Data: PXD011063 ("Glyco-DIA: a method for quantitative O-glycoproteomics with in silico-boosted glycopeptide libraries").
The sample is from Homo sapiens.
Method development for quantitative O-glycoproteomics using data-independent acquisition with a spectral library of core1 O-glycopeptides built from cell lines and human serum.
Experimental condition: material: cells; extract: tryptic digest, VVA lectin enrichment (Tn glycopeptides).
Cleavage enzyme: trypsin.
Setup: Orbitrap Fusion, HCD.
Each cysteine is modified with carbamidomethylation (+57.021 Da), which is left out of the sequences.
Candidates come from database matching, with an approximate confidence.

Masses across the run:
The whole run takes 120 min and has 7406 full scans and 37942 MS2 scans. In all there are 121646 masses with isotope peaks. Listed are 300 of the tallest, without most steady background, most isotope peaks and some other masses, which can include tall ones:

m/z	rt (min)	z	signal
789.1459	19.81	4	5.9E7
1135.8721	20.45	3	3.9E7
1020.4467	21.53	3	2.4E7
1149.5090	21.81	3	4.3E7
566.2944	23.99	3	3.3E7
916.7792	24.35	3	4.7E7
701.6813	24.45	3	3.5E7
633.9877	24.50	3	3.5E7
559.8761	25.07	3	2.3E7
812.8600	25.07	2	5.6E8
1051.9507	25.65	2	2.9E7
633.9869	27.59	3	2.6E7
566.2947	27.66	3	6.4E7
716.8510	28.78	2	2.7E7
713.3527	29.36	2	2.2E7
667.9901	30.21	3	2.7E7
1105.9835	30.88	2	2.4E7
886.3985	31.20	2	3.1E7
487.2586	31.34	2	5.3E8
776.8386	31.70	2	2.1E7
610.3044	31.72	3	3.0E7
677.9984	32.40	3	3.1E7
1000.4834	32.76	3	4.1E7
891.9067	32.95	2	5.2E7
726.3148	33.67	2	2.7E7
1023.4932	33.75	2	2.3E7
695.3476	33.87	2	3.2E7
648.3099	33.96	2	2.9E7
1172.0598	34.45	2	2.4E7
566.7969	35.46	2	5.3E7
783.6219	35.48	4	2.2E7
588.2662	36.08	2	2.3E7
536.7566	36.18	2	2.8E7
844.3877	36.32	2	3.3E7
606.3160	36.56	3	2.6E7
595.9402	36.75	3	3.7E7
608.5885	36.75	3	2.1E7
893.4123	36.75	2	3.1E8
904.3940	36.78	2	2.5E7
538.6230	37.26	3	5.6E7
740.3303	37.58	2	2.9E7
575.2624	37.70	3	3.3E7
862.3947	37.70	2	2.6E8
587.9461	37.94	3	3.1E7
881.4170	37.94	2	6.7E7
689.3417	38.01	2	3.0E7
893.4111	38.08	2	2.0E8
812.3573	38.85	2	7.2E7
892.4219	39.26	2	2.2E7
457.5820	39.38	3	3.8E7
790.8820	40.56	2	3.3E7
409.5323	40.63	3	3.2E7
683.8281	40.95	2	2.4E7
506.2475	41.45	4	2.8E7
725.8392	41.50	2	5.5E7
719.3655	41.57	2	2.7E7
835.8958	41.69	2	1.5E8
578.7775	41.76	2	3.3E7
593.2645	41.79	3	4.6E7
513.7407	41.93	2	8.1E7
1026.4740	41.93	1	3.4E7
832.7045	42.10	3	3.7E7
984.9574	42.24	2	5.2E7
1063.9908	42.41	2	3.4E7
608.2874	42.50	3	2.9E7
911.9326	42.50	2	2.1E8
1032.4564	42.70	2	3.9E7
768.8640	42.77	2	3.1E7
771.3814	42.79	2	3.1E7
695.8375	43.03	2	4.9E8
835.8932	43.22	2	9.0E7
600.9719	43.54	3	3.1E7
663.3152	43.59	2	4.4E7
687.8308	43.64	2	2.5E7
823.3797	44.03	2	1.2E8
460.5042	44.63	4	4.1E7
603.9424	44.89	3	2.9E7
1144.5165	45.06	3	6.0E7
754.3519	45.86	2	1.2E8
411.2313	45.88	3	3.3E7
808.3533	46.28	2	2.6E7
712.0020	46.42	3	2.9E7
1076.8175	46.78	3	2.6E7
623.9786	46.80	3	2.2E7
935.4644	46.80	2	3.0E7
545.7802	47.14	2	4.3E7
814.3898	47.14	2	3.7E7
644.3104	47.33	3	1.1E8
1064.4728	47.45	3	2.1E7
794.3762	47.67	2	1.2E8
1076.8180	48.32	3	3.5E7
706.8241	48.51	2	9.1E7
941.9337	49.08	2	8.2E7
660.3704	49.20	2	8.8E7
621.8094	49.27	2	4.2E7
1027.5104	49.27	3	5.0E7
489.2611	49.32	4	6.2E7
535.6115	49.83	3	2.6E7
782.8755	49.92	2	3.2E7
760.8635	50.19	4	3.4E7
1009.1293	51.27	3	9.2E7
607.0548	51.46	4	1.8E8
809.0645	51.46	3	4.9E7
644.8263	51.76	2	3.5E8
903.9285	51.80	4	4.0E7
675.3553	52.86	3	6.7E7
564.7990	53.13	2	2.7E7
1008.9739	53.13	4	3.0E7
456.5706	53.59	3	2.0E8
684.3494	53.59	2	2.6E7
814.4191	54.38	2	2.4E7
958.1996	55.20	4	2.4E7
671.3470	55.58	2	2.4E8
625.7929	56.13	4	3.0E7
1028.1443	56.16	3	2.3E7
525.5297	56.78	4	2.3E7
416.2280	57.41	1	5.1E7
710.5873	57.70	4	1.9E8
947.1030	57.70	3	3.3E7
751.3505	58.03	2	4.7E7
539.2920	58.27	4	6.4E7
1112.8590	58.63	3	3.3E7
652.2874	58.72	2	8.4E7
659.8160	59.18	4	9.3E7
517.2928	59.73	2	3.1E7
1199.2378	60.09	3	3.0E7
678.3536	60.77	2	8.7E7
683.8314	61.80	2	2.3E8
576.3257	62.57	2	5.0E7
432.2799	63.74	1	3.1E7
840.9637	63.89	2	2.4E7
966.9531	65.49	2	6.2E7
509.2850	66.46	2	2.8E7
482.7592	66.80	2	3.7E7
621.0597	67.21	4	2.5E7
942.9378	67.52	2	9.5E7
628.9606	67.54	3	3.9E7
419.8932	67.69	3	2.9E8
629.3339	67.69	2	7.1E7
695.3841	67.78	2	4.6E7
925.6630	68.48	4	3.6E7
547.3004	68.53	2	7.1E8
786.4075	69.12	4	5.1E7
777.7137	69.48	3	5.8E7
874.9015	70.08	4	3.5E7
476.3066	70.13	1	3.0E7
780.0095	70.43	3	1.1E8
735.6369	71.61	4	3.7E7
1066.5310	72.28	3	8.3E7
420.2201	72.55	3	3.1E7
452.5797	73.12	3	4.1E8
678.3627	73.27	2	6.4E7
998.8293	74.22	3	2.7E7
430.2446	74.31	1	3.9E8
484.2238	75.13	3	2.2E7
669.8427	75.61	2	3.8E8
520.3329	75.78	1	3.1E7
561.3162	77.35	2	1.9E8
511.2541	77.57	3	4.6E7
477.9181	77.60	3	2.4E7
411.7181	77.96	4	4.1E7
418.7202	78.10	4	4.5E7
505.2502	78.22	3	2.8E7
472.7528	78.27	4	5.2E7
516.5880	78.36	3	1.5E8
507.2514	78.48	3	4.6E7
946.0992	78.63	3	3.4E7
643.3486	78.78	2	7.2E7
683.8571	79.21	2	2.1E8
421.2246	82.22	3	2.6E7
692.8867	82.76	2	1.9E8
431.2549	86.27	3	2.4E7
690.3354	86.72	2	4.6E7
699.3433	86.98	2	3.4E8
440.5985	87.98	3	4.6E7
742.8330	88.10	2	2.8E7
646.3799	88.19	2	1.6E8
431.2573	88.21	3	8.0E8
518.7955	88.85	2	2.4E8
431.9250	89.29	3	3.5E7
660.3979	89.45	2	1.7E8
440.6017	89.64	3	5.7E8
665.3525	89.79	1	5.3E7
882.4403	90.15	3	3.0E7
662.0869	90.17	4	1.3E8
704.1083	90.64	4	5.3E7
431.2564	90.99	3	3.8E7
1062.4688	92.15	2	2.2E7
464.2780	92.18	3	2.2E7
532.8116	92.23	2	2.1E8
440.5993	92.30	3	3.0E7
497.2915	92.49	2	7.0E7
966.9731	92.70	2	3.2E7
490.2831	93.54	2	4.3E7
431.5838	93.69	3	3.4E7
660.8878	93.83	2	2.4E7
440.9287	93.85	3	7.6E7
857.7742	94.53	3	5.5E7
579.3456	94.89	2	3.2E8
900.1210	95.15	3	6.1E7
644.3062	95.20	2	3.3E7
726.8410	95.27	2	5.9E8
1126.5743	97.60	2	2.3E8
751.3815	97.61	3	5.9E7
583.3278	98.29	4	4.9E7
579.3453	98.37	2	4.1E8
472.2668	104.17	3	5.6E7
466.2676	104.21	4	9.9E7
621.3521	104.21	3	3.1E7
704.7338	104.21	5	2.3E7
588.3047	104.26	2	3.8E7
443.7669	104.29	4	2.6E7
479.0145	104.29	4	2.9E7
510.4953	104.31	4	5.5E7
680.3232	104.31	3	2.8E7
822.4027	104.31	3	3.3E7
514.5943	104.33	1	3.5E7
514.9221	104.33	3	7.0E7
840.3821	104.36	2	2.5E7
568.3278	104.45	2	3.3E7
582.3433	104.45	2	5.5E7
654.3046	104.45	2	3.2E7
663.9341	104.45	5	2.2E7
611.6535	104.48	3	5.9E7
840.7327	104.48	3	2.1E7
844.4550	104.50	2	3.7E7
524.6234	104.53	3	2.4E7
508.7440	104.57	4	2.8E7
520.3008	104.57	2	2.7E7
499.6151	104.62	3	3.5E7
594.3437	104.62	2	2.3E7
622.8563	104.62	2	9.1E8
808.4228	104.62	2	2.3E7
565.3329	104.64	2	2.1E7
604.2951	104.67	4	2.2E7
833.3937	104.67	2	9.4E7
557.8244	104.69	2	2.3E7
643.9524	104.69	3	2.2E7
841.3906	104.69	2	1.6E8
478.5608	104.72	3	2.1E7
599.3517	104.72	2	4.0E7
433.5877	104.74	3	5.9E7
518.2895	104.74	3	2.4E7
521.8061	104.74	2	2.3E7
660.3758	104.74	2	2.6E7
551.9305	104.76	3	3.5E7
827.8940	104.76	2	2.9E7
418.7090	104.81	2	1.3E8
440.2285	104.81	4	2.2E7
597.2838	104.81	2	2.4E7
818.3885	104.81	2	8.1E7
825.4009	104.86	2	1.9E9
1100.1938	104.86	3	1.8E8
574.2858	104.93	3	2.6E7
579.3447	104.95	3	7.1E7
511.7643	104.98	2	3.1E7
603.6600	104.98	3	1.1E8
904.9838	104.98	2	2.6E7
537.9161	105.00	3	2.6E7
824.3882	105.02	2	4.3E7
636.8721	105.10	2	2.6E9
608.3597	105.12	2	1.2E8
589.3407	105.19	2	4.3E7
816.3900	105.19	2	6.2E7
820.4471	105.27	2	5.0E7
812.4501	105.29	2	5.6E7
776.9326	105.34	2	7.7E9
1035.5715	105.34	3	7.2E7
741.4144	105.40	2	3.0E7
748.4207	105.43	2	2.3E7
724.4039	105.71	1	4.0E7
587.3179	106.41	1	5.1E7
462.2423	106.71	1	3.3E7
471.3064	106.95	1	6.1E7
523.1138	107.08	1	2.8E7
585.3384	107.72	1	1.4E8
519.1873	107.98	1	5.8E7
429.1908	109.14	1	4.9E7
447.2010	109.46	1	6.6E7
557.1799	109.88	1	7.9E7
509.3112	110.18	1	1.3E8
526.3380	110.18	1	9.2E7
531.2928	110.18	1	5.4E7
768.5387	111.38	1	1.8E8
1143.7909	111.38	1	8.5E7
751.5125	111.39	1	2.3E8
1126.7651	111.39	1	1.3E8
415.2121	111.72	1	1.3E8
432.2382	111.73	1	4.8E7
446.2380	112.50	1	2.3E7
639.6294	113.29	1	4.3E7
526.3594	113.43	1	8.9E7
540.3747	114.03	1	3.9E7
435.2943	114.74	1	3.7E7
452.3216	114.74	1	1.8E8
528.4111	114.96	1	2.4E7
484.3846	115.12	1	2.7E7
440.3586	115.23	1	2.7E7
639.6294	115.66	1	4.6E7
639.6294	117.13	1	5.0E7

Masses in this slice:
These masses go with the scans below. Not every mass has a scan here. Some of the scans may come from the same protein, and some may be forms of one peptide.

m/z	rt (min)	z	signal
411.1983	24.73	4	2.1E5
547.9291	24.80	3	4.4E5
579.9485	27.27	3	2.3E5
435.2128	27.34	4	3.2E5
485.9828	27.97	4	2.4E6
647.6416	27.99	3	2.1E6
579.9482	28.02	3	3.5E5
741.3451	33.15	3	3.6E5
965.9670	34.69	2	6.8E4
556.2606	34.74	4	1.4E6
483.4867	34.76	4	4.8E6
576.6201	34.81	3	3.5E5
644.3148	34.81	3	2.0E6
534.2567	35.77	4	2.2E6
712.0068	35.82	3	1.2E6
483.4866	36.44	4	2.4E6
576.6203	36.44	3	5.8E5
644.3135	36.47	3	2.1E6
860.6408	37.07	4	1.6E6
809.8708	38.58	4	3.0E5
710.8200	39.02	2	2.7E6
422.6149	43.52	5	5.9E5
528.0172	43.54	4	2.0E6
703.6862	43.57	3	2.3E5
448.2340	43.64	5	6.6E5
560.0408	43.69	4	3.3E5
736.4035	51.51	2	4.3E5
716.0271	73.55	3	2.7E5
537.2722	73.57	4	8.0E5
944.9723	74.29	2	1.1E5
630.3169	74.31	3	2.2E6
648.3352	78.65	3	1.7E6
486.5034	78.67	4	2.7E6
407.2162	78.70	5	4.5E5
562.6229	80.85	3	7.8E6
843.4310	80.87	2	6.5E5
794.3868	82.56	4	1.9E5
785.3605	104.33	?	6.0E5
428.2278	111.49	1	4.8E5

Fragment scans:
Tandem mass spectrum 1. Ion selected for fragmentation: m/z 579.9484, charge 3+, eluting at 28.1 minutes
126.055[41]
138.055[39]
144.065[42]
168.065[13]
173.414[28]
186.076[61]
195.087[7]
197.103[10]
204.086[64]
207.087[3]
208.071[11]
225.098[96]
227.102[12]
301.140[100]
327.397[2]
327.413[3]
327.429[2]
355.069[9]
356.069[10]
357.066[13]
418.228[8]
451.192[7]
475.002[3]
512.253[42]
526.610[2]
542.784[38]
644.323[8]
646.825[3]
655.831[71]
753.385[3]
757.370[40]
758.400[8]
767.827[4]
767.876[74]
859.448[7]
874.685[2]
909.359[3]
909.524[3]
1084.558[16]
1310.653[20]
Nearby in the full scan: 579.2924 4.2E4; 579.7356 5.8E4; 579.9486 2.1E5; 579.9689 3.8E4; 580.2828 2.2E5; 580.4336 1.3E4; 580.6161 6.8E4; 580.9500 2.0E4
Annotation: nothing assigned
Sequence: no confident match

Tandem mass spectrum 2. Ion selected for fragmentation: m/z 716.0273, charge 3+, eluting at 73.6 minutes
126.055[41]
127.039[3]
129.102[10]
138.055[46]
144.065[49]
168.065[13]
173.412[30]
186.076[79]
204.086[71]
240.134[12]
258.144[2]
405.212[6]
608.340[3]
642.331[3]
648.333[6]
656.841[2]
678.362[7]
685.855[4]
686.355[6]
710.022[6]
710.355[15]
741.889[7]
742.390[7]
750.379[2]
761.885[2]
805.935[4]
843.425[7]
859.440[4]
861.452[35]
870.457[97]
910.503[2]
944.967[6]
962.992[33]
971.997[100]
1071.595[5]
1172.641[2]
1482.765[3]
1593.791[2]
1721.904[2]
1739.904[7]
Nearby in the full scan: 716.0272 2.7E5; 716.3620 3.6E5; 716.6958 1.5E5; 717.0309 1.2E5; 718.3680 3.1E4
Annotation: 129.102 [y1-H2O], 138.055 [HexNAc fragment], 144.065 [HexNAc fragment], 168.065 [HexNAc-2H2O], 186.076 [HexNAc-H2O], 204.086 [HexNAc], 240.134 [b2-H2O], 258.144 [b2], 405.212 [b3], 608.340 [y5], 741.889 [y12++], 742.390 [y12++ isotope], 750.379 [b6-H2O], 761.885 [b12++], 805.935 [y13++], 859.440 [y7], 870.457 [Y0++], 971.997 [Y1++], 1071.595 [y9], 1172.641 [y10], 1482.765 [y12], 1593.791 [b13], 1739.904 [Y0]
Sequence: EKFYT[Glycan:O-HexNAc2]VINHYNLAK, 90%

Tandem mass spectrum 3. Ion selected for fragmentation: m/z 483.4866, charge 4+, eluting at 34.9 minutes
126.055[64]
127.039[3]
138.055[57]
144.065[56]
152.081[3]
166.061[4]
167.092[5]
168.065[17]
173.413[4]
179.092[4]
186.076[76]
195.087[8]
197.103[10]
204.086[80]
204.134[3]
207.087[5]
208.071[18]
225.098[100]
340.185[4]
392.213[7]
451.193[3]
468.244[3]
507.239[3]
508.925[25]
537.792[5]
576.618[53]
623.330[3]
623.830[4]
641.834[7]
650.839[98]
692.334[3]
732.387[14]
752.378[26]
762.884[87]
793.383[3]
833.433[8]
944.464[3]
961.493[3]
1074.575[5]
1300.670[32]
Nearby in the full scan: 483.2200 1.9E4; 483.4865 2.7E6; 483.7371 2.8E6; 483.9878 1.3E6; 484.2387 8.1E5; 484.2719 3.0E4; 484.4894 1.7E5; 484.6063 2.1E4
Annotation: 138.055 [HexNAc fragment], 144.065 [HexNAc fragment], 168.065 [HexNAc-2H2O], 186.076 [HexNAc-H2O], 197.103 [a2], 204.086 [HexNAc], 204.134 [y2], 207.087 [b2-H2O], 225.098 [b2], 340.185 [b9+++], 392.213 [y4], 451.193 [b4], 468.244 [int. PELQ], 507.239 [y5], 508.925 [Y0+++], 537.792 [y10++], 576.618 [Y1+++], 641.834 [y12-H2O++], 650.839 [y12++], 692.334 [b6], 732.387 [y7], 762.884 [Y0++], 793.383 [b7], 833.433 [y8], 944.464 [y9-NH3], 961.493 [y9], 1074.575 [y10], 1300.670 [y12]
Sequence: SHPELQTPKDSTGK plus O-linked sugar of composition HexNAc2 (+406.159 Da), site not determined, 90%

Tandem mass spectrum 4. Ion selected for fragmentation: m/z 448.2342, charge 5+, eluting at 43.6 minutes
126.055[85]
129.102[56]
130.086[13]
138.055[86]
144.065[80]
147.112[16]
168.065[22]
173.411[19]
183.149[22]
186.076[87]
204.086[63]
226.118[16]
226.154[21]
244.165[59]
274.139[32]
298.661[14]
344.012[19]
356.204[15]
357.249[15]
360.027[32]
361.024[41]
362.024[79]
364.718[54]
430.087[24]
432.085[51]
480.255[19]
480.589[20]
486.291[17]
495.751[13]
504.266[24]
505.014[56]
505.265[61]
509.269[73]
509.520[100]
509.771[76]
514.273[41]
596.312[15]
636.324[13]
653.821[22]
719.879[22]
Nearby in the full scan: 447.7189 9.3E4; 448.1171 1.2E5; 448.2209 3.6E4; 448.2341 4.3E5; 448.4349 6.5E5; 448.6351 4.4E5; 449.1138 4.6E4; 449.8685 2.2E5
Annotation: 129.102 [y1-H2O], 130.086 [y1-NH3], 138.055 [HexNAc fragment], 144.065 [HexNAc fragment], 147.112 [y1], 168.065 [HexNAc-2H2O], 186.076 [HexNAc-H2O], 204.086 [HexNAc], 226.118 [b2-H2O], 226.154 [y2-H2O], 244.165 [y2], 298.661 [b5++], 356.204 [y6-NH3++], 357.249 [y3], 364.718 [y6++], 480.255 [y13+++], 480.589 [y13+++ isotope], 486.291 [y4], 495.751 [b9-NH3++], 504.266 [b9++], 505.265 [y9-H2O++], 509.269 [Y0++++], 509.520 [Y0++++ isotope], 509.771 [Y0++++ 2nd isotope], 514.273 [y9++], 596.312 [b5], 653.821 [b12++], 719.879 [y13++]
Sequence: KDHSKPISNPSDNKELPK with O-linked sugar of composition HexNAc1 (+203.079 Da); the site is not settled, 90%

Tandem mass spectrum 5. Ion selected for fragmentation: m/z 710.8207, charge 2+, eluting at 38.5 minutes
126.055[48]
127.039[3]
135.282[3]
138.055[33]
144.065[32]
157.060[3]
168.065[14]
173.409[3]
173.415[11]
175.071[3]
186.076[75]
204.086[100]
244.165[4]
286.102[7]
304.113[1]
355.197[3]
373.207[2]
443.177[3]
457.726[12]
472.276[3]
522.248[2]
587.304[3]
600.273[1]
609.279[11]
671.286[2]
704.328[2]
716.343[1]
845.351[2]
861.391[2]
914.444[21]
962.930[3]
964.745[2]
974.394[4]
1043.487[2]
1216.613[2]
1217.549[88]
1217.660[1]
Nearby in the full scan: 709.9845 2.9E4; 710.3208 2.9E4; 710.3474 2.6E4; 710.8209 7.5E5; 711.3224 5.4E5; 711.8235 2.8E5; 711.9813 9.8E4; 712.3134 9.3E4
Annotation: 138.055 [HexNAc fragment], 144.065 [HexNAc fragment], 157.060 [b2-H2O], 168.065 [HexNAc-2H2O], 175.071 [b2], 186.076 [HexNAc-H2O], 204.086 [HexNAc], 244.165 [y2], 286.102 [b3-H2O], 304.113 [b3], 355.197 [y3-H2O], 373.207 [y3], 443.177 [int. PTED], 457.726 [y8++], 472.276 [y4], 522.248 [y9++], 587.304 [y5], 609.279 [Y0++], 671.286 [int. PTEDVE], 716.343 [y6], 845.351 [b8], 914.444 [y8], 974.394 [b9], 1043.487 [y9], 1217.549 [Y0]
Sequence: SSEPTEDVEPK, carrying O-linked sugar of composition HexNAc1 (+203.079 Da) at an undetermined site, 90%

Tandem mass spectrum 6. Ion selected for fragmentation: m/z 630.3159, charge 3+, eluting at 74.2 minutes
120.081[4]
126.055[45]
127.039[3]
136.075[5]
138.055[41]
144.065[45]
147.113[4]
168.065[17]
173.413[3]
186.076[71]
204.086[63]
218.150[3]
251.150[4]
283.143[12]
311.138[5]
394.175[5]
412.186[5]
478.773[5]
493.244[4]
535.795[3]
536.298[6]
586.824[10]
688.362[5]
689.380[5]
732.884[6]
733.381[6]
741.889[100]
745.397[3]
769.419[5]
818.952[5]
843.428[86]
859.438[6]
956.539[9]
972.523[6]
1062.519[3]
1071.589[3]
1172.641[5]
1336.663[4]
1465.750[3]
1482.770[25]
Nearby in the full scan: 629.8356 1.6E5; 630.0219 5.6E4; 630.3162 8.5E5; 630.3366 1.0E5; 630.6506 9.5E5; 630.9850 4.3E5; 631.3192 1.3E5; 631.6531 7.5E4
Annotation: 120.081 [imm(F)], 136.075 [imm(Y)], 138.055 [HexNAc fragment], 144.065 [HexNAc fragment], 147.113 [y1], 168.065 [HexNAc-2H2O], 186.076 [HexNAc-H2O], 204.086 [HexNAc], 218.150 [y2], 283.143 [a2], 311.138 [b2], 394.175 [b3-H2O], 412.186 [b3], 493.244 [b4-H2O], 536.298 [y9++], 586.824 [y10++], 741.889 [Y0++], 745.397 [y6], 843.428 [Y1++], 859.438 [y7], 972.523 [y8], 1071.589 [y9], 1172.641 [y10], 1336.663 [b11], 1482.770 [Y0]
Sequence: FYT[Glycan:O-HexNAc2]VINHYNLAK, 90%

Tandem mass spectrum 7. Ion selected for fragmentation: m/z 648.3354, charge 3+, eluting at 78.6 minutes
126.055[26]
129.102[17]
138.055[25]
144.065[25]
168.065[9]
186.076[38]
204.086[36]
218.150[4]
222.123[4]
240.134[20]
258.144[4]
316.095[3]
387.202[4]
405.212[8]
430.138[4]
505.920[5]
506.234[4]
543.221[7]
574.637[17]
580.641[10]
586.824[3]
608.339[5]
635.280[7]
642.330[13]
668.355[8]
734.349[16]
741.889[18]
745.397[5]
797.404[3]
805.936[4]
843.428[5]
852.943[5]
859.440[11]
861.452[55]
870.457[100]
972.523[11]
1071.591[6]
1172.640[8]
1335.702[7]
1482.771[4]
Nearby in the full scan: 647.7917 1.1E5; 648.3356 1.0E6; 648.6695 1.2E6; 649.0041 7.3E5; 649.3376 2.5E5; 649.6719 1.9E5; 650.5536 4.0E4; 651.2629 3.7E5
Annotation: 129.102 [y1-H2O], 138.055 [HexNAc fragment], 144.065 [HexNAc fragment], 168.065 [HexNAc-2H2O], 186.076 [HexNAc-H2O], 204.086 [HexNAc], 218.150 [y2], 240.134 [b2-H2O], 258.144 [b2], 387.202 [b3-H2O], 405.212 [b3], 580.641 [Y0+++], 586.824 [y10++], 608.339 [y5], 668.355 [y11++], 741.889 [y12++], 745.397 [y6], 797.404 [b13++], 805.936 [y13++], 859.440 [y7], 870.457 [Y0++], 972.523 [y8], 1071.591 [y9], 1172.640 [y10], 1335.702 [y11], 1482.771 [y12]
Sequence: EKFYT[Glycan:O-HexNAc1]VINHYNLAK, 90%

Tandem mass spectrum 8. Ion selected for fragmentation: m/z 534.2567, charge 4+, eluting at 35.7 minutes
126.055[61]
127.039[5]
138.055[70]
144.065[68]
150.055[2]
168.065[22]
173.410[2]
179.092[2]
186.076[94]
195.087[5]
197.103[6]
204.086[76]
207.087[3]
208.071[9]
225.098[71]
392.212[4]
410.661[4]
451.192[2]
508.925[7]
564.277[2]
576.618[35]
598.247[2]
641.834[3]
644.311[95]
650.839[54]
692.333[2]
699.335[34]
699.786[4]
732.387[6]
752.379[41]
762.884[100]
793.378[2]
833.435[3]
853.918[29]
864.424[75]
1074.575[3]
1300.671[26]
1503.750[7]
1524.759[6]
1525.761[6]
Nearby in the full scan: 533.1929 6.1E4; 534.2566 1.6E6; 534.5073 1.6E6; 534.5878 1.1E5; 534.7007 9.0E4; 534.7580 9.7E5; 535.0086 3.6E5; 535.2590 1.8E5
Annotation: 138.055 [HexNAc fragment], 144.065 [HexNAc fragment], 168.065 [HexNAc-2H2O], 186.076 [HexNAc-H2O], 197.103 [a2], 204.086 [HexNAc], 207.087 [b2-H2O], 225.098 [b2], 392.212 [y4], 451.192 [b4], 508.925 [Y0+++], 564.277 [b5], 576.618 [Y1+++], 641.834 [y12-H2O++], 650.839 [y12++], 692.333 [b6], 732.387 [y7], 762.884 [Y0++], 793.378 [b7], 833.435 [y8], 864.424 [Y1++], 1074.575 [y10], 1300.671 [y12], 1524.759 [Y0], 1525.761 [Y0 isotope]
Sequence: SHPELQTPKDSTGK plus O-linked sugar of composition HexNAc3 (+609.238 Da), site not determined, 90%

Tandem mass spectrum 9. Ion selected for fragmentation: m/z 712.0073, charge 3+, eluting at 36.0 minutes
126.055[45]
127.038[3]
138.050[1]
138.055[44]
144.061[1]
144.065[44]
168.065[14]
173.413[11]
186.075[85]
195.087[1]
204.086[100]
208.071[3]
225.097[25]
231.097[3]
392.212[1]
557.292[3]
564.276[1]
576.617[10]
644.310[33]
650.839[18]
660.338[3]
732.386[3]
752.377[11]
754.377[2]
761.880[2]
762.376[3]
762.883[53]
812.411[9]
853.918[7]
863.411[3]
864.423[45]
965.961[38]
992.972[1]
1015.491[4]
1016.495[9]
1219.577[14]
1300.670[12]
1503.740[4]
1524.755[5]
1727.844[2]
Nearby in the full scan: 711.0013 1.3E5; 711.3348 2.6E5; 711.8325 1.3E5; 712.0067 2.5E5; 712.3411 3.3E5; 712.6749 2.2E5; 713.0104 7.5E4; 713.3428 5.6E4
Annotation: nothing assigned
Sequence: no peptide assigned

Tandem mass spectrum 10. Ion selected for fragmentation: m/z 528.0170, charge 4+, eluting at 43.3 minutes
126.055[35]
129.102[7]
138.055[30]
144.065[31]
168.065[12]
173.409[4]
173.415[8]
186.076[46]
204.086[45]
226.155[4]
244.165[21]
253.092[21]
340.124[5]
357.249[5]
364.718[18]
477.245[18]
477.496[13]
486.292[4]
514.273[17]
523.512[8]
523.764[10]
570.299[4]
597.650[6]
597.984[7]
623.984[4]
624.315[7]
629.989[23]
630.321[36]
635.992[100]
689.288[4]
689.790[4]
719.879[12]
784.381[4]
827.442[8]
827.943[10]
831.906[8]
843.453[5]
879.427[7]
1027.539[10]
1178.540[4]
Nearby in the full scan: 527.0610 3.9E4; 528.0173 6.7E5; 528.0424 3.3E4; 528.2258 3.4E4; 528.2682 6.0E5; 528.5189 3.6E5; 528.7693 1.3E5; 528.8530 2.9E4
Annotation: 129.102 [y1-H2O], 138.055 [HexNAc fragment], 144.065 [HexNAc fragment], 168.065 [HexNAc-2H2O], 186.076 [HexNAc-H2O], 204.086 [HexNAc], 226.155 [y2-H2O], 244.165 [y2], 253.092 [b2], 340.124 [b3], 357.249 [y3], 364.718 [y6++], 477.245 [Y0++++], 477.496 [Y0++++ isotope], 486.292 [y4], 514.273 [y9++], 597.650 [y16+++], 597.984 [y16+++ isotope], 635.992 [Y0+++], 719.879 [y13++], 827.442 [y15++], 827.943 [y15++ isotope], 831.906 [b15++], 843.453 [y7], 879.427 [b8], 1027.539 [y9], 1178.540 [b11]
Sequence: DHSKPISNPSDNKELPK + O-linked sugar of composition HexNAc1 (+203.079 Da) (site open), 90%

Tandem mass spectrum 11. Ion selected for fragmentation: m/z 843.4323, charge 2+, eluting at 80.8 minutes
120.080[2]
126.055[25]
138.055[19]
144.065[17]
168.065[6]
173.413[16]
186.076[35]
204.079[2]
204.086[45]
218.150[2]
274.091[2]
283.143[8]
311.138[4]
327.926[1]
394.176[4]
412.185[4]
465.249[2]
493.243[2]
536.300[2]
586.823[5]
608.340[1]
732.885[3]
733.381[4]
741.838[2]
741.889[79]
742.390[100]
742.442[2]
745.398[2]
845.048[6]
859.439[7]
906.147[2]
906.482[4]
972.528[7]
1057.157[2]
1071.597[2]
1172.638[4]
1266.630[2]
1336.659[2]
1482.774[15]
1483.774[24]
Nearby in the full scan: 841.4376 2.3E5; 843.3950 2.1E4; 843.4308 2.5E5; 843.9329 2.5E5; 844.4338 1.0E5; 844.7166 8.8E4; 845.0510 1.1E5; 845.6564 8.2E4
Annotation: 120.080 [imm(F)], 138.055 [HexNAc fragment], 144.065 [HexNAc fragment], 168.065 [HexNAc-2H2O], 186.076 [HexNAc-H2O], 204.086 [HexNAc], 218.150 [y2], 283.143 [a2], 311.138 [b2], 394.176 [b3-H2O], 412.185 [b3], 493.243 [b4-H2O], 536.300 [y9++], 586.823 [y10++], 608.340 [y5], 741.889 [Y0++], 742.390 [Y0++ isotope], 745.398 [y6], 859.439 [y7], 972.528 [y8], 1071.597 [y9], 1172.638 [y10], 1336.659 [b11], 1482.774 [Y0], 1483.774 [Y0 isotope]
Sequence: FYT[Glycan:O-HexNAc1]VINHYNLAK, 90%

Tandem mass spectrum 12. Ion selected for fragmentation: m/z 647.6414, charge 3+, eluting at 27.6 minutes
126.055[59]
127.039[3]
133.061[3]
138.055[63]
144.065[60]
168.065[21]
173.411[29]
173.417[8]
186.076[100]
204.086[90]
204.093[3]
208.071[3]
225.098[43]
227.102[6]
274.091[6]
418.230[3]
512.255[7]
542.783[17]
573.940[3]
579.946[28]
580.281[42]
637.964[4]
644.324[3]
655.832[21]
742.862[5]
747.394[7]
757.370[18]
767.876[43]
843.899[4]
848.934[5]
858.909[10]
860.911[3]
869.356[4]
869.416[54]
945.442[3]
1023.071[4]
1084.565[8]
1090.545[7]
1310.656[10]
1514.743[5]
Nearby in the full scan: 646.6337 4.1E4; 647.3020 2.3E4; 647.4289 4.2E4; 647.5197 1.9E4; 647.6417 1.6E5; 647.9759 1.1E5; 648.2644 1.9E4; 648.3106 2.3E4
Annotation: nothing assigned
Sequence: none found

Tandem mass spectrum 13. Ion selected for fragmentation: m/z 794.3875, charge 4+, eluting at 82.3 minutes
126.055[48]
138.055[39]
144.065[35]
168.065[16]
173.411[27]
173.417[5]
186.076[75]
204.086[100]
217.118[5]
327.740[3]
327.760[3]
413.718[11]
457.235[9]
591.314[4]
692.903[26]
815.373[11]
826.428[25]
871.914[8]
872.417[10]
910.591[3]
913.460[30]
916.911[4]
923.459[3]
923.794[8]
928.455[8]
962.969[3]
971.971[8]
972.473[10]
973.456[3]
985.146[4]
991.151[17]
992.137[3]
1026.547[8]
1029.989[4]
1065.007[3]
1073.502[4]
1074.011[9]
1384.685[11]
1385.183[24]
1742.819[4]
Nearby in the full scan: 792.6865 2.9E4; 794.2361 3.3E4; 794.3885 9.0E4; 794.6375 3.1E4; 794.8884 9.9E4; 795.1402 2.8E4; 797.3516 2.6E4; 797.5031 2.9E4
Annotation: nothing assigned
Sequence: unknown

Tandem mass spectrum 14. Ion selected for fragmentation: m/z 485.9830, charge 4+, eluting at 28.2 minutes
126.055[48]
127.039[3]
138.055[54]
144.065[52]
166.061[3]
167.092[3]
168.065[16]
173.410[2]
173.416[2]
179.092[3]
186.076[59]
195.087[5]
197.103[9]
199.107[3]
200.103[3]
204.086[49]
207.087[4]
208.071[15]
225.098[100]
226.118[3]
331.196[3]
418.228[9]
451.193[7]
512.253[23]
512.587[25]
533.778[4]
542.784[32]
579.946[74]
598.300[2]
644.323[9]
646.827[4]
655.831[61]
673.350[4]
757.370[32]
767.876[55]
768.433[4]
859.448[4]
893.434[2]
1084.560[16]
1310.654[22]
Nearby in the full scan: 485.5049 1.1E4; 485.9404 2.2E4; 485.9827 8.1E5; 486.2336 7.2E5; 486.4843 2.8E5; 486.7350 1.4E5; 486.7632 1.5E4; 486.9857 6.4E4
Annotation: nothing assigned
Sequence: unknown

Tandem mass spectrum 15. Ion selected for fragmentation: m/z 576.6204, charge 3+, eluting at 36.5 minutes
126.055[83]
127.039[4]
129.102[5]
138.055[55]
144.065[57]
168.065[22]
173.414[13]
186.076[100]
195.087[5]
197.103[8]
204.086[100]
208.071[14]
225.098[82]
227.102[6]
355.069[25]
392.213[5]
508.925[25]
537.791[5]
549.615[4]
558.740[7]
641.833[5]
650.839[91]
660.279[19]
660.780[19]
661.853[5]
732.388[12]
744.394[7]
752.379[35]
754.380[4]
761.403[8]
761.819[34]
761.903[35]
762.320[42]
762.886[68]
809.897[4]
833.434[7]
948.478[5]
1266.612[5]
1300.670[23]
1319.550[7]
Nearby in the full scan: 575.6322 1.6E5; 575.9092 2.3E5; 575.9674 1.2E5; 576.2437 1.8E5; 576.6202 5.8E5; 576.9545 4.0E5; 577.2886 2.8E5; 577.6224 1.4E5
Annotation: nothing assigned
Sequence: no reliable match

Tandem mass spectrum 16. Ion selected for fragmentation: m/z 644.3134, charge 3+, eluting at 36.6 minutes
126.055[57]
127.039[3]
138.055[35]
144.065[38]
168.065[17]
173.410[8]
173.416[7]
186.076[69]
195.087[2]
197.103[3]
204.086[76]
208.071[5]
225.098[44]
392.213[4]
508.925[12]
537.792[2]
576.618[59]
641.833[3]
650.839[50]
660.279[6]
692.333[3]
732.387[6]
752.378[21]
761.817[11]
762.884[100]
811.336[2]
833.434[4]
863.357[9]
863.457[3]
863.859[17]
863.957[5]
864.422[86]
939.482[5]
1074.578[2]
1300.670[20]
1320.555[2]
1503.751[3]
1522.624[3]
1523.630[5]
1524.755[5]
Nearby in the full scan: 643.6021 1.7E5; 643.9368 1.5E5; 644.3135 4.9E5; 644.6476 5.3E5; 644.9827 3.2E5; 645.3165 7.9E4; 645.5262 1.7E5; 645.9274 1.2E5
Annotation: nothing assigned
Sequence: none found

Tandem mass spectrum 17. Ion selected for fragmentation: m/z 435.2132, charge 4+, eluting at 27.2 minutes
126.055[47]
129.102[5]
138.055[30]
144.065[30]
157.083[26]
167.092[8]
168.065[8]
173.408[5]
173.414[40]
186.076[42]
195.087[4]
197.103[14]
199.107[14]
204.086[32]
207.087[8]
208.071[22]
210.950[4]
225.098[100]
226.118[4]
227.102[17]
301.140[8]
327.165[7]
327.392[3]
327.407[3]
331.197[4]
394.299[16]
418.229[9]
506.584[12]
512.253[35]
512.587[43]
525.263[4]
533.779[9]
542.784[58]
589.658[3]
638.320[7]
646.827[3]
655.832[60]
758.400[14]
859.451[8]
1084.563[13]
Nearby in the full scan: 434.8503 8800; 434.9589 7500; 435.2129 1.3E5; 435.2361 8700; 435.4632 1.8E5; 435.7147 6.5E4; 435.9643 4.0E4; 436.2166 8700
Annotation: 129.102 [y1-H2O], 138.055 [HexNAc fragment], 144.065 [HexNAc fragment], 168.065 [HexNAc-2H2O], 186.076 [HexNAc-H2O], 197.103 [a2], 199.107 [int. TP], 204.086 [HexNAc], 207.087 [b2-H2O], 225.098 [b2], 226.118 [int. PQ], 227.102 [int. PE], 327.165 [int. PQT], 331.197 [y3], 418.229 [y4], 512.253 [Y0+++], 512.587 [Y0+++ isotope], 525.263 [int. PKDSP], 533.779 [y10-H2O++], 542.784 [y10++], 646.827 [y12-H2O++], 655.832 [y12++], 758.400 [y7], 859.451 [y8], 1084.563 [y10]
Sequence: SHPEPQTPKDSPSK and O-linked sugar of composition HexNAc1 (+203.079 Da), position not fixed by the fragments, 90%

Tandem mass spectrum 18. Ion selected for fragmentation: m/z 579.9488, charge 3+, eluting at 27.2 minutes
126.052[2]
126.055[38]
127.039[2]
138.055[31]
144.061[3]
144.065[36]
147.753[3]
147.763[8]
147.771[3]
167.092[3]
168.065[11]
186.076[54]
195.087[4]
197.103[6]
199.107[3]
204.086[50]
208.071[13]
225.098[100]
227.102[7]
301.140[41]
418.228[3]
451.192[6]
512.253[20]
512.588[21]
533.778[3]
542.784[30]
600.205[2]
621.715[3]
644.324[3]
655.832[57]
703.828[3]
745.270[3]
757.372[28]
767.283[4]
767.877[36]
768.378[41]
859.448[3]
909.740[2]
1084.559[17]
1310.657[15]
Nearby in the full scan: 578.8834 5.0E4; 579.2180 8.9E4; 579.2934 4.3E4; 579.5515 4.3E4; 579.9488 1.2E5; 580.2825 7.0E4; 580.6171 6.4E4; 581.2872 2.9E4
Annotation: nothing assigned
Sequence: unknown

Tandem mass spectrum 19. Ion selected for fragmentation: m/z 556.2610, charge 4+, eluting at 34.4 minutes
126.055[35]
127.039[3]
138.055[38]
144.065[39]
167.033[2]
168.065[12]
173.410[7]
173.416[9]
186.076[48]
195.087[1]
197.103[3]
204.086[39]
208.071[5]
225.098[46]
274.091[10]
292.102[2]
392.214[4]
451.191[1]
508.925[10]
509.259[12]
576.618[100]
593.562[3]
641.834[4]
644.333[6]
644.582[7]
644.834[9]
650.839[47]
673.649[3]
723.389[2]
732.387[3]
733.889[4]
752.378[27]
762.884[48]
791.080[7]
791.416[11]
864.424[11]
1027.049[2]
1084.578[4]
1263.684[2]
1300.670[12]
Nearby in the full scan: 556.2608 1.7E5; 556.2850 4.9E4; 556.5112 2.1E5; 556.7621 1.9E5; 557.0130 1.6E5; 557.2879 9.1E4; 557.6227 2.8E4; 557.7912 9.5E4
Annotation: nothing assigned
Sequence: unknown

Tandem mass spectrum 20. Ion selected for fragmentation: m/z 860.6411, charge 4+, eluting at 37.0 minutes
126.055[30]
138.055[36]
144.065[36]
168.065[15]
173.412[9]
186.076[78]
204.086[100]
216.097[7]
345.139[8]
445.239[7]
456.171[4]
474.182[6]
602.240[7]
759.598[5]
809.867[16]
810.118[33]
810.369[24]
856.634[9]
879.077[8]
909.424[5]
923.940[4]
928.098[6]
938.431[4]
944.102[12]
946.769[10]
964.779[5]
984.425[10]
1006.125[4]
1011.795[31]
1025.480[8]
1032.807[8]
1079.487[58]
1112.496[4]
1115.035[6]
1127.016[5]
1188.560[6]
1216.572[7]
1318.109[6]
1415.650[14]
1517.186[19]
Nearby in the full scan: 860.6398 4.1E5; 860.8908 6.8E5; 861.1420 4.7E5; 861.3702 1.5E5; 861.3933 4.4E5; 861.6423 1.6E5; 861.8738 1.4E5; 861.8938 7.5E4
Annotation: nothing assigned
Sequence: no peptide assigned

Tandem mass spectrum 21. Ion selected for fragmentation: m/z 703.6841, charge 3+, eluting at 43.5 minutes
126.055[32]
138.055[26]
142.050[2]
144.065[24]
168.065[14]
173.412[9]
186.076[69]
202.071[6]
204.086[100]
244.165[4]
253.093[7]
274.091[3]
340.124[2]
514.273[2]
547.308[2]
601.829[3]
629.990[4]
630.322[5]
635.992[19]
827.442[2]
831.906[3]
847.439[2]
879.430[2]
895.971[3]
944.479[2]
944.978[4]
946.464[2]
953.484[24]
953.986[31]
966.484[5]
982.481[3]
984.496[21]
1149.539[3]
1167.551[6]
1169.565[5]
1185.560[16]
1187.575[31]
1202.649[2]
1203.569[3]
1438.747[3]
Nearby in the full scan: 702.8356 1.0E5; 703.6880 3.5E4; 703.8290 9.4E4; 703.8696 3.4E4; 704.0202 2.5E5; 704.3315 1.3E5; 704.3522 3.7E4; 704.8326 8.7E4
Annotation: nothing assigned
Sequence: no reliable match

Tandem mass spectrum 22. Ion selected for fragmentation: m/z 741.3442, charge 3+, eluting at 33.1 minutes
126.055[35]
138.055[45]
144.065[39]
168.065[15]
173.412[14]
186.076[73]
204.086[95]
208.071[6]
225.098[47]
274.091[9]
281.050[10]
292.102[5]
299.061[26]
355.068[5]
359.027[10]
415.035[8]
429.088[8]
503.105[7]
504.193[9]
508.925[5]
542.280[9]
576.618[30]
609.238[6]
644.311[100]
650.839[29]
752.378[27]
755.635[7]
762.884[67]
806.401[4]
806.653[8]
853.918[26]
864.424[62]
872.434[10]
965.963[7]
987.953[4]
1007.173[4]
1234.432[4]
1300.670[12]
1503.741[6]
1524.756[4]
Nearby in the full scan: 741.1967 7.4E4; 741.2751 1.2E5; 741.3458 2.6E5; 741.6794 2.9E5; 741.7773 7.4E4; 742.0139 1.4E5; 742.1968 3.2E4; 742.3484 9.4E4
Annotation: nothing assigned
Sequence: unidentified

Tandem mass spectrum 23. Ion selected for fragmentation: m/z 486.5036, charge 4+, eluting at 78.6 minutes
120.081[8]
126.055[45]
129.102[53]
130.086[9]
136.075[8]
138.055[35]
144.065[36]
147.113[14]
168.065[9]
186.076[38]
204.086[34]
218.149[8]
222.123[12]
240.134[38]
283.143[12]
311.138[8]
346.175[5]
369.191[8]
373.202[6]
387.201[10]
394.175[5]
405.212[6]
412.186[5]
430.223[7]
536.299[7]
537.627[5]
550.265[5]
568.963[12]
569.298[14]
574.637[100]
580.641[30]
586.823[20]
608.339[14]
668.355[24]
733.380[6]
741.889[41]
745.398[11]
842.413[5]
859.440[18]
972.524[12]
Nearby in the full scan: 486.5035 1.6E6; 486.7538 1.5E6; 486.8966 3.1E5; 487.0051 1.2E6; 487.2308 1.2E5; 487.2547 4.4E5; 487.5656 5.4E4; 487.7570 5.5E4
Annotation: 120.081 [imm(F)], 129.102 [y1-H2O], 130.086 [y1-NH3], 136.075 [imm(Y)], 138.055 [HexNAc fragment], 144.065 [HexNAc fragment], 147.113 [y1], 168.065 [HexNAc-2H2O], 186.076 [HexNAc-H2O], 204.086 [HexNAc], 218.149 [y2], 240.134 [b2-H2O], 283.143 [int. FY-CO], 311.138 [int. FY], 373.202 [y6++], 387.201 [b3-H2O], 394.175 [int. FYT-H2O], 405.212 [b3], 412.186 [int. FYT], 430.223 [y7++], 536.299 [y9++], 537.627 [y13+++], 550.265 [b4-H2O], 580.641 [Y0+++], 586.823 [y10++], 608.339 [y5], 668.355 [y11++], 733.380 [y12-NH3++], 741.889 [y12++], 745.398 [y6], 842.413 [y7-NH3], 859.440 [y7], 972.524 [y8]
Sequence: EKFYT[Glycan:O-HexNAc1]VINHYNLAK, 90%

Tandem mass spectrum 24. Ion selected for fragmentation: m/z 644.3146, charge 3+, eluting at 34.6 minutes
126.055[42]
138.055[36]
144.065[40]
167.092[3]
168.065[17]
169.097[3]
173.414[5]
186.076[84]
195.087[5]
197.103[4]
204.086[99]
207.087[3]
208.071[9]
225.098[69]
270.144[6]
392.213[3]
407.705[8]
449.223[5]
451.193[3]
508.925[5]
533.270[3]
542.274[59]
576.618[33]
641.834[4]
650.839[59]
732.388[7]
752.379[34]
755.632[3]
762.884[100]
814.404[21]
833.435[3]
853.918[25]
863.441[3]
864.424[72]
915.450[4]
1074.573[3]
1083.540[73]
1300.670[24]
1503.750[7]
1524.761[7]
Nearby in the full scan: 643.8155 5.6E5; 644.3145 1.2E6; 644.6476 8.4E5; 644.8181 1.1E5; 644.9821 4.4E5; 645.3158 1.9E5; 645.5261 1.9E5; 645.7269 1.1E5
Annotation: nothing assigned
Sequence: no peptide assigned

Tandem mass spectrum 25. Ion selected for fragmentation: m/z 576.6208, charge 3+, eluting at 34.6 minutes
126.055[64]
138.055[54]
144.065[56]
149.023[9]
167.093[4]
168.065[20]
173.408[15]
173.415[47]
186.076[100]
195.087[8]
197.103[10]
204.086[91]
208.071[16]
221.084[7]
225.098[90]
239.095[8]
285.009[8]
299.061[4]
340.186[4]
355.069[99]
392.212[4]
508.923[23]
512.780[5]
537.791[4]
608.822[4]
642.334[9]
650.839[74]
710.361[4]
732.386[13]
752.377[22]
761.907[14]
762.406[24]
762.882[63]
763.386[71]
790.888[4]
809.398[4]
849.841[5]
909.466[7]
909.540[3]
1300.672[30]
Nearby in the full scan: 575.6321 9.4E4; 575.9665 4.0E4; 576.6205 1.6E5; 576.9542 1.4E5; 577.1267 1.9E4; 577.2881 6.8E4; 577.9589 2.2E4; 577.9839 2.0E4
Annotation: nothing assigned
Sequence: no peptide assigned

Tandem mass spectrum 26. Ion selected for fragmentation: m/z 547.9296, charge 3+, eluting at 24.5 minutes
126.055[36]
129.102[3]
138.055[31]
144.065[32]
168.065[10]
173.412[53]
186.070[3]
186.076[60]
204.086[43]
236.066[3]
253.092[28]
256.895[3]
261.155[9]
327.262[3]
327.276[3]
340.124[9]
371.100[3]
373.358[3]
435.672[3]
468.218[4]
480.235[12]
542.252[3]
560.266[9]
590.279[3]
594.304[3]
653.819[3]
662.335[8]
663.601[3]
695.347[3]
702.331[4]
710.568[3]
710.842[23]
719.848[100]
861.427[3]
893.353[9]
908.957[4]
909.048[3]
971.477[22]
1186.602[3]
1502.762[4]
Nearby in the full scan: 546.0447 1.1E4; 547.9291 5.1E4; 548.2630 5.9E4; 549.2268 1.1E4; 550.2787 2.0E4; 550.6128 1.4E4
Annotation: 129.102 [y1-H2O], 138.055 [HexNAc fragment], 144.065 [HexNAc fragment], 168.065 [HexNAc-2H2O], 186.076 [HexNAc-H2O], 204.086 [HexNAc], 253.092 [b2], 261.155 [y2], 340.124 [b3], 468.218 [b4], 480.235 [b9-NH3++], 542.252 [y5-H2O], 560.266 [y5], 653.819 [y12-NH3++], 662.335 [y12++], 719.848 [Y0++], 861.427 [b8-H2O], 971.477 [y9], 1186.602 [y11]
Sequence: DHSKPISNPSDNK, carrying O-linked sugar of composition HexNAc1 (+203.079 Da) at an undetermined site, 90%

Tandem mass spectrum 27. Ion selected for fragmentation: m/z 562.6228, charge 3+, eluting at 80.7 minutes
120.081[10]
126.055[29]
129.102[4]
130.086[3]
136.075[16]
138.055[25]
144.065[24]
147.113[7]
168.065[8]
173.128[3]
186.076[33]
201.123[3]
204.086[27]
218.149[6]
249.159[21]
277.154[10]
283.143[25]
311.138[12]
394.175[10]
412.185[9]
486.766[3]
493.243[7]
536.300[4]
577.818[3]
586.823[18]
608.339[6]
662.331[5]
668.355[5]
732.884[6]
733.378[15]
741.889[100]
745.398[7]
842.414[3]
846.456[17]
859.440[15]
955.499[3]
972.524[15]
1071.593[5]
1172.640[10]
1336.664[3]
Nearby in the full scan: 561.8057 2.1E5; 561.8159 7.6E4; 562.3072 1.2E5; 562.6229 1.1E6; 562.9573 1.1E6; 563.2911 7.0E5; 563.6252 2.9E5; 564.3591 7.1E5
Annotation: 120.081 [imm(F)], 129.102 [y1-H2O], 130.086 [y1-NH3], 136.075 [imm(Y)], 138.055 [HexNAc fragment], 144.065 [HexNAc fragment], 147.113 [y1], 168.065 [HexNAc-2H2O], 186.076 [HexNAc-H2O], 201.123 [y2-NH3], 204.086 [HexNAc], 218.149 [y2], 283.143 [a2], 311.138 [b2], 394.175 [b3-H2O], 412.185 [b3], 486.766 [y8++], 493.243 [b4-H2O], 536.300 [y9++], 577.818 [y10-H2O++], 586.823 [y10++], 608.339 [y5], 668.355 [y11++], 741.889 [Y0++], 745.398 [y6], 842.414 [y7-NH3], 859.440 [y7], 955.499 [y8-NH3], 972.524 [y8], 1071.593 [y9], 1172.640 [y10], 1336.664 [b11]
Sequence: FYT[Glycan:O-HexNAc1]VINHYNLAK, 90%

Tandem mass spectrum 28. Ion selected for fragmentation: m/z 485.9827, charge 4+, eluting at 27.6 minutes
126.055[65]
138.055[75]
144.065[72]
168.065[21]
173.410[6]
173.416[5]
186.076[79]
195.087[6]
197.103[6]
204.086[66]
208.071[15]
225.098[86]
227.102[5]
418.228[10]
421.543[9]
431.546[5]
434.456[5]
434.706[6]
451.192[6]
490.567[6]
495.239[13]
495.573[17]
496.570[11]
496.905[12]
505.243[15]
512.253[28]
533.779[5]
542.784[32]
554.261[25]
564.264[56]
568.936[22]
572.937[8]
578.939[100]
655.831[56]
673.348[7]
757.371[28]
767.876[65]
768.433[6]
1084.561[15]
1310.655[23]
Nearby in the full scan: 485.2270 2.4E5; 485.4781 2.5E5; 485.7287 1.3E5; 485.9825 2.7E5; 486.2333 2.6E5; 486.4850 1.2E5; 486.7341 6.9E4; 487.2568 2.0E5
Annotation: nothing assigned
Sequence: unassigned

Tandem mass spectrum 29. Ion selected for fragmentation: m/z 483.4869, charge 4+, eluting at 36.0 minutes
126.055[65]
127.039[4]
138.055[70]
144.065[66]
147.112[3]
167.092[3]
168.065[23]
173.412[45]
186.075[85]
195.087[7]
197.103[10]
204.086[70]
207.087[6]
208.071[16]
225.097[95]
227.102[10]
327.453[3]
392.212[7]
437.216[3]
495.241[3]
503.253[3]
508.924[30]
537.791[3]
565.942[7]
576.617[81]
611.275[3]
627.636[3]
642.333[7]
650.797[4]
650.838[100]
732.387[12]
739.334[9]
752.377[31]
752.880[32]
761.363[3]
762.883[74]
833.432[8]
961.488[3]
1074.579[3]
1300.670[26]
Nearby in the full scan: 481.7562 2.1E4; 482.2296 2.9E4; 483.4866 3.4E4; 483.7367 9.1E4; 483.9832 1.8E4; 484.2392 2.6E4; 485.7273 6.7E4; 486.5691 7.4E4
Annotation: 138.055 [HexNAc fragment], 144.065 [HexNAc fragment], 147.112 [y1], 168.065 [HexNAc-2H2O], 186.075 [HexNAc-H2O], 197.103 [a2], 204.086 [HexNAc], 207.087 [b2-H2O], 225.097 [b2], 227.102 [int. PE], 392.212 [y4], 508.924 [Y0+++], 537.791 [y10++], 576.617 [Y1+++], 650.838 [y12++], 732.387 [y7], 762.883 [Y0++], 833.432 [y8], 961.488 [y9], 1074.579 [y10], 1300.670 [y12]
Sequence: SHPELQTPKDSTGK and O-linked sugar of composition HexNAc2 (+406.159 Da), position not fixed by the fragments, 90%

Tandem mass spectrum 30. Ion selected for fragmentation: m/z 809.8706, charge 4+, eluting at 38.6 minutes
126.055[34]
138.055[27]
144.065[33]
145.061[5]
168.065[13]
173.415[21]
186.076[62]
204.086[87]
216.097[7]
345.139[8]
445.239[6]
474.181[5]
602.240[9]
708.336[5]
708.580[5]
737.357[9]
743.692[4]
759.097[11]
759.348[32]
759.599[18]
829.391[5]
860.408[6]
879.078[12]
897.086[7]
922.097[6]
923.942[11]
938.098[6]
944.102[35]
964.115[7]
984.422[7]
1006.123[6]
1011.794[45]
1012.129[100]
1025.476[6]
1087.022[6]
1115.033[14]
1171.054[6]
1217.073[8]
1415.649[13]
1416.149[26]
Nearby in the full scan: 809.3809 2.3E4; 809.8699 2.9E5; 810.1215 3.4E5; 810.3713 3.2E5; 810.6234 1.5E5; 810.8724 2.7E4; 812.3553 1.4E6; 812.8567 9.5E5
Annotation: nothing assigned
Sequence: unassigned

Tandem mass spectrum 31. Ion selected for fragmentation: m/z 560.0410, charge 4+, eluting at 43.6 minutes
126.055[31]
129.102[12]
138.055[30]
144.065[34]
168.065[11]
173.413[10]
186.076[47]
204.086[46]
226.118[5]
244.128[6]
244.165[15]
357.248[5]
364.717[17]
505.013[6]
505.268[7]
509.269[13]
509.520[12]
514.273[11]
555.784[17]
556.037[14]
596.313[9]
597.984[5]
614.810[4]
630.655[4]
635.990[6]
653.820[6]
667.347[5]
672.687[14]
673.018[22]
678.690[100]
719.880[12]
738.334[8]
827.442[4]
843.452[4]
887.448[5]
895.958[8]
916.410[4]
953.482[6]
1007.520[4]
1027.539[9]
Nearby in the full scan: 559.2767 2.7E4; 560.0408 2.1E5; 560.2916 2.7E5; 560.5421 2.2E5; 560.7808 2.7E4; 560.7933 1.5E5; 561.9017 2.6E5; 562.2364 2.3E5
Annotation: 129.102 [y1-H2O], 138.055 [HexNAc fragment], 144.065 [HexNAc fragment], 168.065 [HexNAc-2H2O], 186.076 [HexNAc-H2O], 204.086 [HexNAc], 226.118 [b2-H2O], 244.128 [b2], 244.165 [y2], 357.248 [y3], 364.717 [y6++], 505.268 [y9-H2O++], 509.269 [Y0++++], 509.520 [Y0++++ isotope], 514.273 [y9++], 596.313 [b5], 614.810 [y11++], 635.990 [y17+++], 653.820 [b12++], 678.690 [Y0+++], 719.880 [y13++], 827.442 [y15++], 843.452 [y7], 895.958 [b16++], 953.482 [y17++], 1007.520 [b9], 1027.539 [y9]
Sequence: KDHSKPISNPSDNKELPK, carrying O-linked sugar of composition HexNAc1 (+203.079 Da) at an undetermined site, 90%

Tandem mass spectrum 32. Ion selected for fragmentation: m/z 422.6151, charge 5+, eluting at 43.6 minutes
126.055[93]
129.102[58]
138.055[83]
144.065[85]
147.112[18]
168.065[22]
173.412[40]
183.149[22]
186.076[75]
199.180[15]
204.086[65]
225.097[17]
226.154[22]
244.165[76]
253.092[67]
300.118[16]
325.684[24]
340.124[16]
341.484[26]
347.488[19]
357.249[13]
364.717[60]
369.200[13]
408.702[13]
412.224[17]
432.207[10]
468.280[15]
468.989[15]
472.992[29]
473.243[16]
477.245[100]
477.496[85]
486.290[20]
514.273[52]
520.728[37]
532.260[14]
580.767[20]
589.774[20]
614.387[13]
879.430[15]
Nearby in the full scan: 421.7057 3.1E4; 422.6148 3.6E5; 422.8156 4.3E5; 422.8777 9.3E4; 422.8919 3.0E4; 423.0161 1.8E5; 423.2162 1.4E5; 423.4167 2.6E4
Annotation: 129.102 [y1-H2O], 138.055 [HexNAc fragment], 144.065 [HexNAc fragment], 147.112 [y1], 168.065 [HexNAc-2H2O], 186.076 [HexNAc-H2O], 204.086 [HexNAc], 225.097 [a2], 226.154 [y2-H2O], 244.165 [y2], 253.092 [b2], 300.118 [int. PSD], 340.124 [b3], 357.249 [y3], 364.717 [y6++], 468.280 [y4-H2O], 477.245 [Y0++++], 477.496 [Y0++++ isotope], 486.290 [y4], 514.273 [y9++], 532.260 [b10++], 580.767 [b11-H2O++], 589.774 [b11++], 614.387 [y5], 879.430 [b8]
Sequence: DHSKPISNPSDNKELPK and O-linked sugar of composition HexNAc1 (+203.079 Da), position not fixed by the fragments, 90%

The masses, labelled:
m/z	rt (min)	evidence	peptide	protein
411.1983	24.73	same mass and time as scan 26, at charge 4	DHSKPISNPSDNK + O-linked sugar of composition HexNAc1 (+203.079 Da) (site open)	TGOLN2
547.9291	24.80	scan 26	DHSKPISNPSDNK + O-linked sugar of composition HexNAc1 (+203.079 Da) (site open)	TGOLN2
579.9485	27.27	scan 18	unknown	-
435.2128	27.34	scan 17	SHPEPQTPKDSPSK with O-linked sugar of composition HexNAc1 (+203.079 Da) (unlocalised)	TGOLN2
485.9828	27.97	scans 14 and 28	unknown	-
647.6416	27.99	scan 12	unknown	-
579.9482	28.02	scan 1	unknown	-
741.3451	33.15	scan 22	unknown	-
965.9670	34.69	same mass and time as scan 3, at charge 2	SHPELQTPKDSTGK + O-linked sugar of composition HexNAc2 (+406.159 Da) (site open)	TGOLN2
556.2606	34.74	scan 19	unknown	-
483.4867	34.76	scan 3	SHPELQTPKDSTGK, carrying O-linked sugar of composition HexNAc2 (+406.159 Da) at an undetermined site	TGOLN2
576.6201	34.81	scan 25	unknown	-
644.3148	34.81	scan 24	unknown	-
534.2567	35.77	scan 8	SHPELQTPKDSTGK, carrying O-linked sugar of composition HexNAc3 (+609.238 Da) at an undetermined site	TGOLN2
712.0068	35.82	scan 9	unknown	-
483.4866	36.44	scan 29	SHPELQTPKDSTGK plus O-linked sugar of composition HexNAc2 (+406.159 Da), site not determined	TGOLN2
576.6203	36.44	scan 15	unknown	-
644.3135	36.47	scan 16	unknown	-
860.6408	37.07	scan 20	unknown	-
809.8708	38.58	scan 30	unknown	-
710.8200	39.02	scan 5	SSEPTEDVEPK with O-linked sugar of composition HexNAc1 (+203.079 Da) (unlocalised)	TGOLN2
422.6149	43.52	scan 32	DHSKPISNPSDNKELPK + O-linked sugar of composition HexNAc1 (+203.079 Da) (site open)	TGOLN2
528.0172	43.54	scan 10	DHSKPISNPSDNKELPK and O-linked sugar of composition HexNAc1 (+203.079 Da), position not fixed by the fragments	TGOLN2
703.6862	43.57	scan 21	unknown	-
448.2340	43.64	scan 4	KDHSKPISNPSDNKELPK with O-linked sugar of composition HexNAc1 (+203.079 Da); the site is not settled	TGOLN2
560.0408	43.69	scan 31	KDHSKPISNPSDNKELPK, carrying O-linked sugar of composition HexNAc1 (+203.079 Da) at an undetermined site	TGOLN2
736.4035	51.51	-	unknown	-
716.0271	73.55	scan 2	EKFYT[Glycan:O-HexNAc2]VINHYNLAK	NSG1
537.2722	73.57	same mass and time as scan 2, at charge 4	EKFYT[Glycan:O-HexNAc2]VINHYNLAK	NSG1
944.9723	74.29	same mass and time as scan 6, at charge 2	FYT[Glycan:O-HexNAc2]VINHYNLAK	NSG1
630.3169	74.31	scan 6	FYT[Glycan:O-HexNAc2]VINHYNLAK	NSG1
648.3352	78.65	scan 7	EKFYT[Glycan:O-HexNAc1]VINHYNLAK	NSG1
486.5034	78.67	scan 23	EKFYT[Glycan:O-HexNAc1]VINHYNLAK	NSG1
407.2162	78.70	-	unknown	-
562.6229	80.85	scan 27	FYT[Glycan:O-HexNAc1]VINHYNLAK	NSG1
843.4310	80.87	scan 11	FYT[Glycan:O-HexNAc1]VINHYNLAK	NSG1
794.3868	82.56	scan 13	unknown	-
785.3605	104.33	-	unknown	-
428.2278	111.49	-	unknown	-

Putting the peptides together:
- Scans 2, 6, 7, 11, 23 and 27: 2 peptides of Neuronal vesicle trafficking-associated protein 1 (NSG1, P42857). These scans cover residues 141-154 of its 185 residues.
- Scans 3, 4, 5, 8, 10, 17, 26, 29, 31 and 32: 6 peptides of Trans-Golgi network integral membrane protein 2 (TGOLN2, O43493). These scans cover residues 56-69, 126-139, 260-277 and 314-324 of its 437 residues.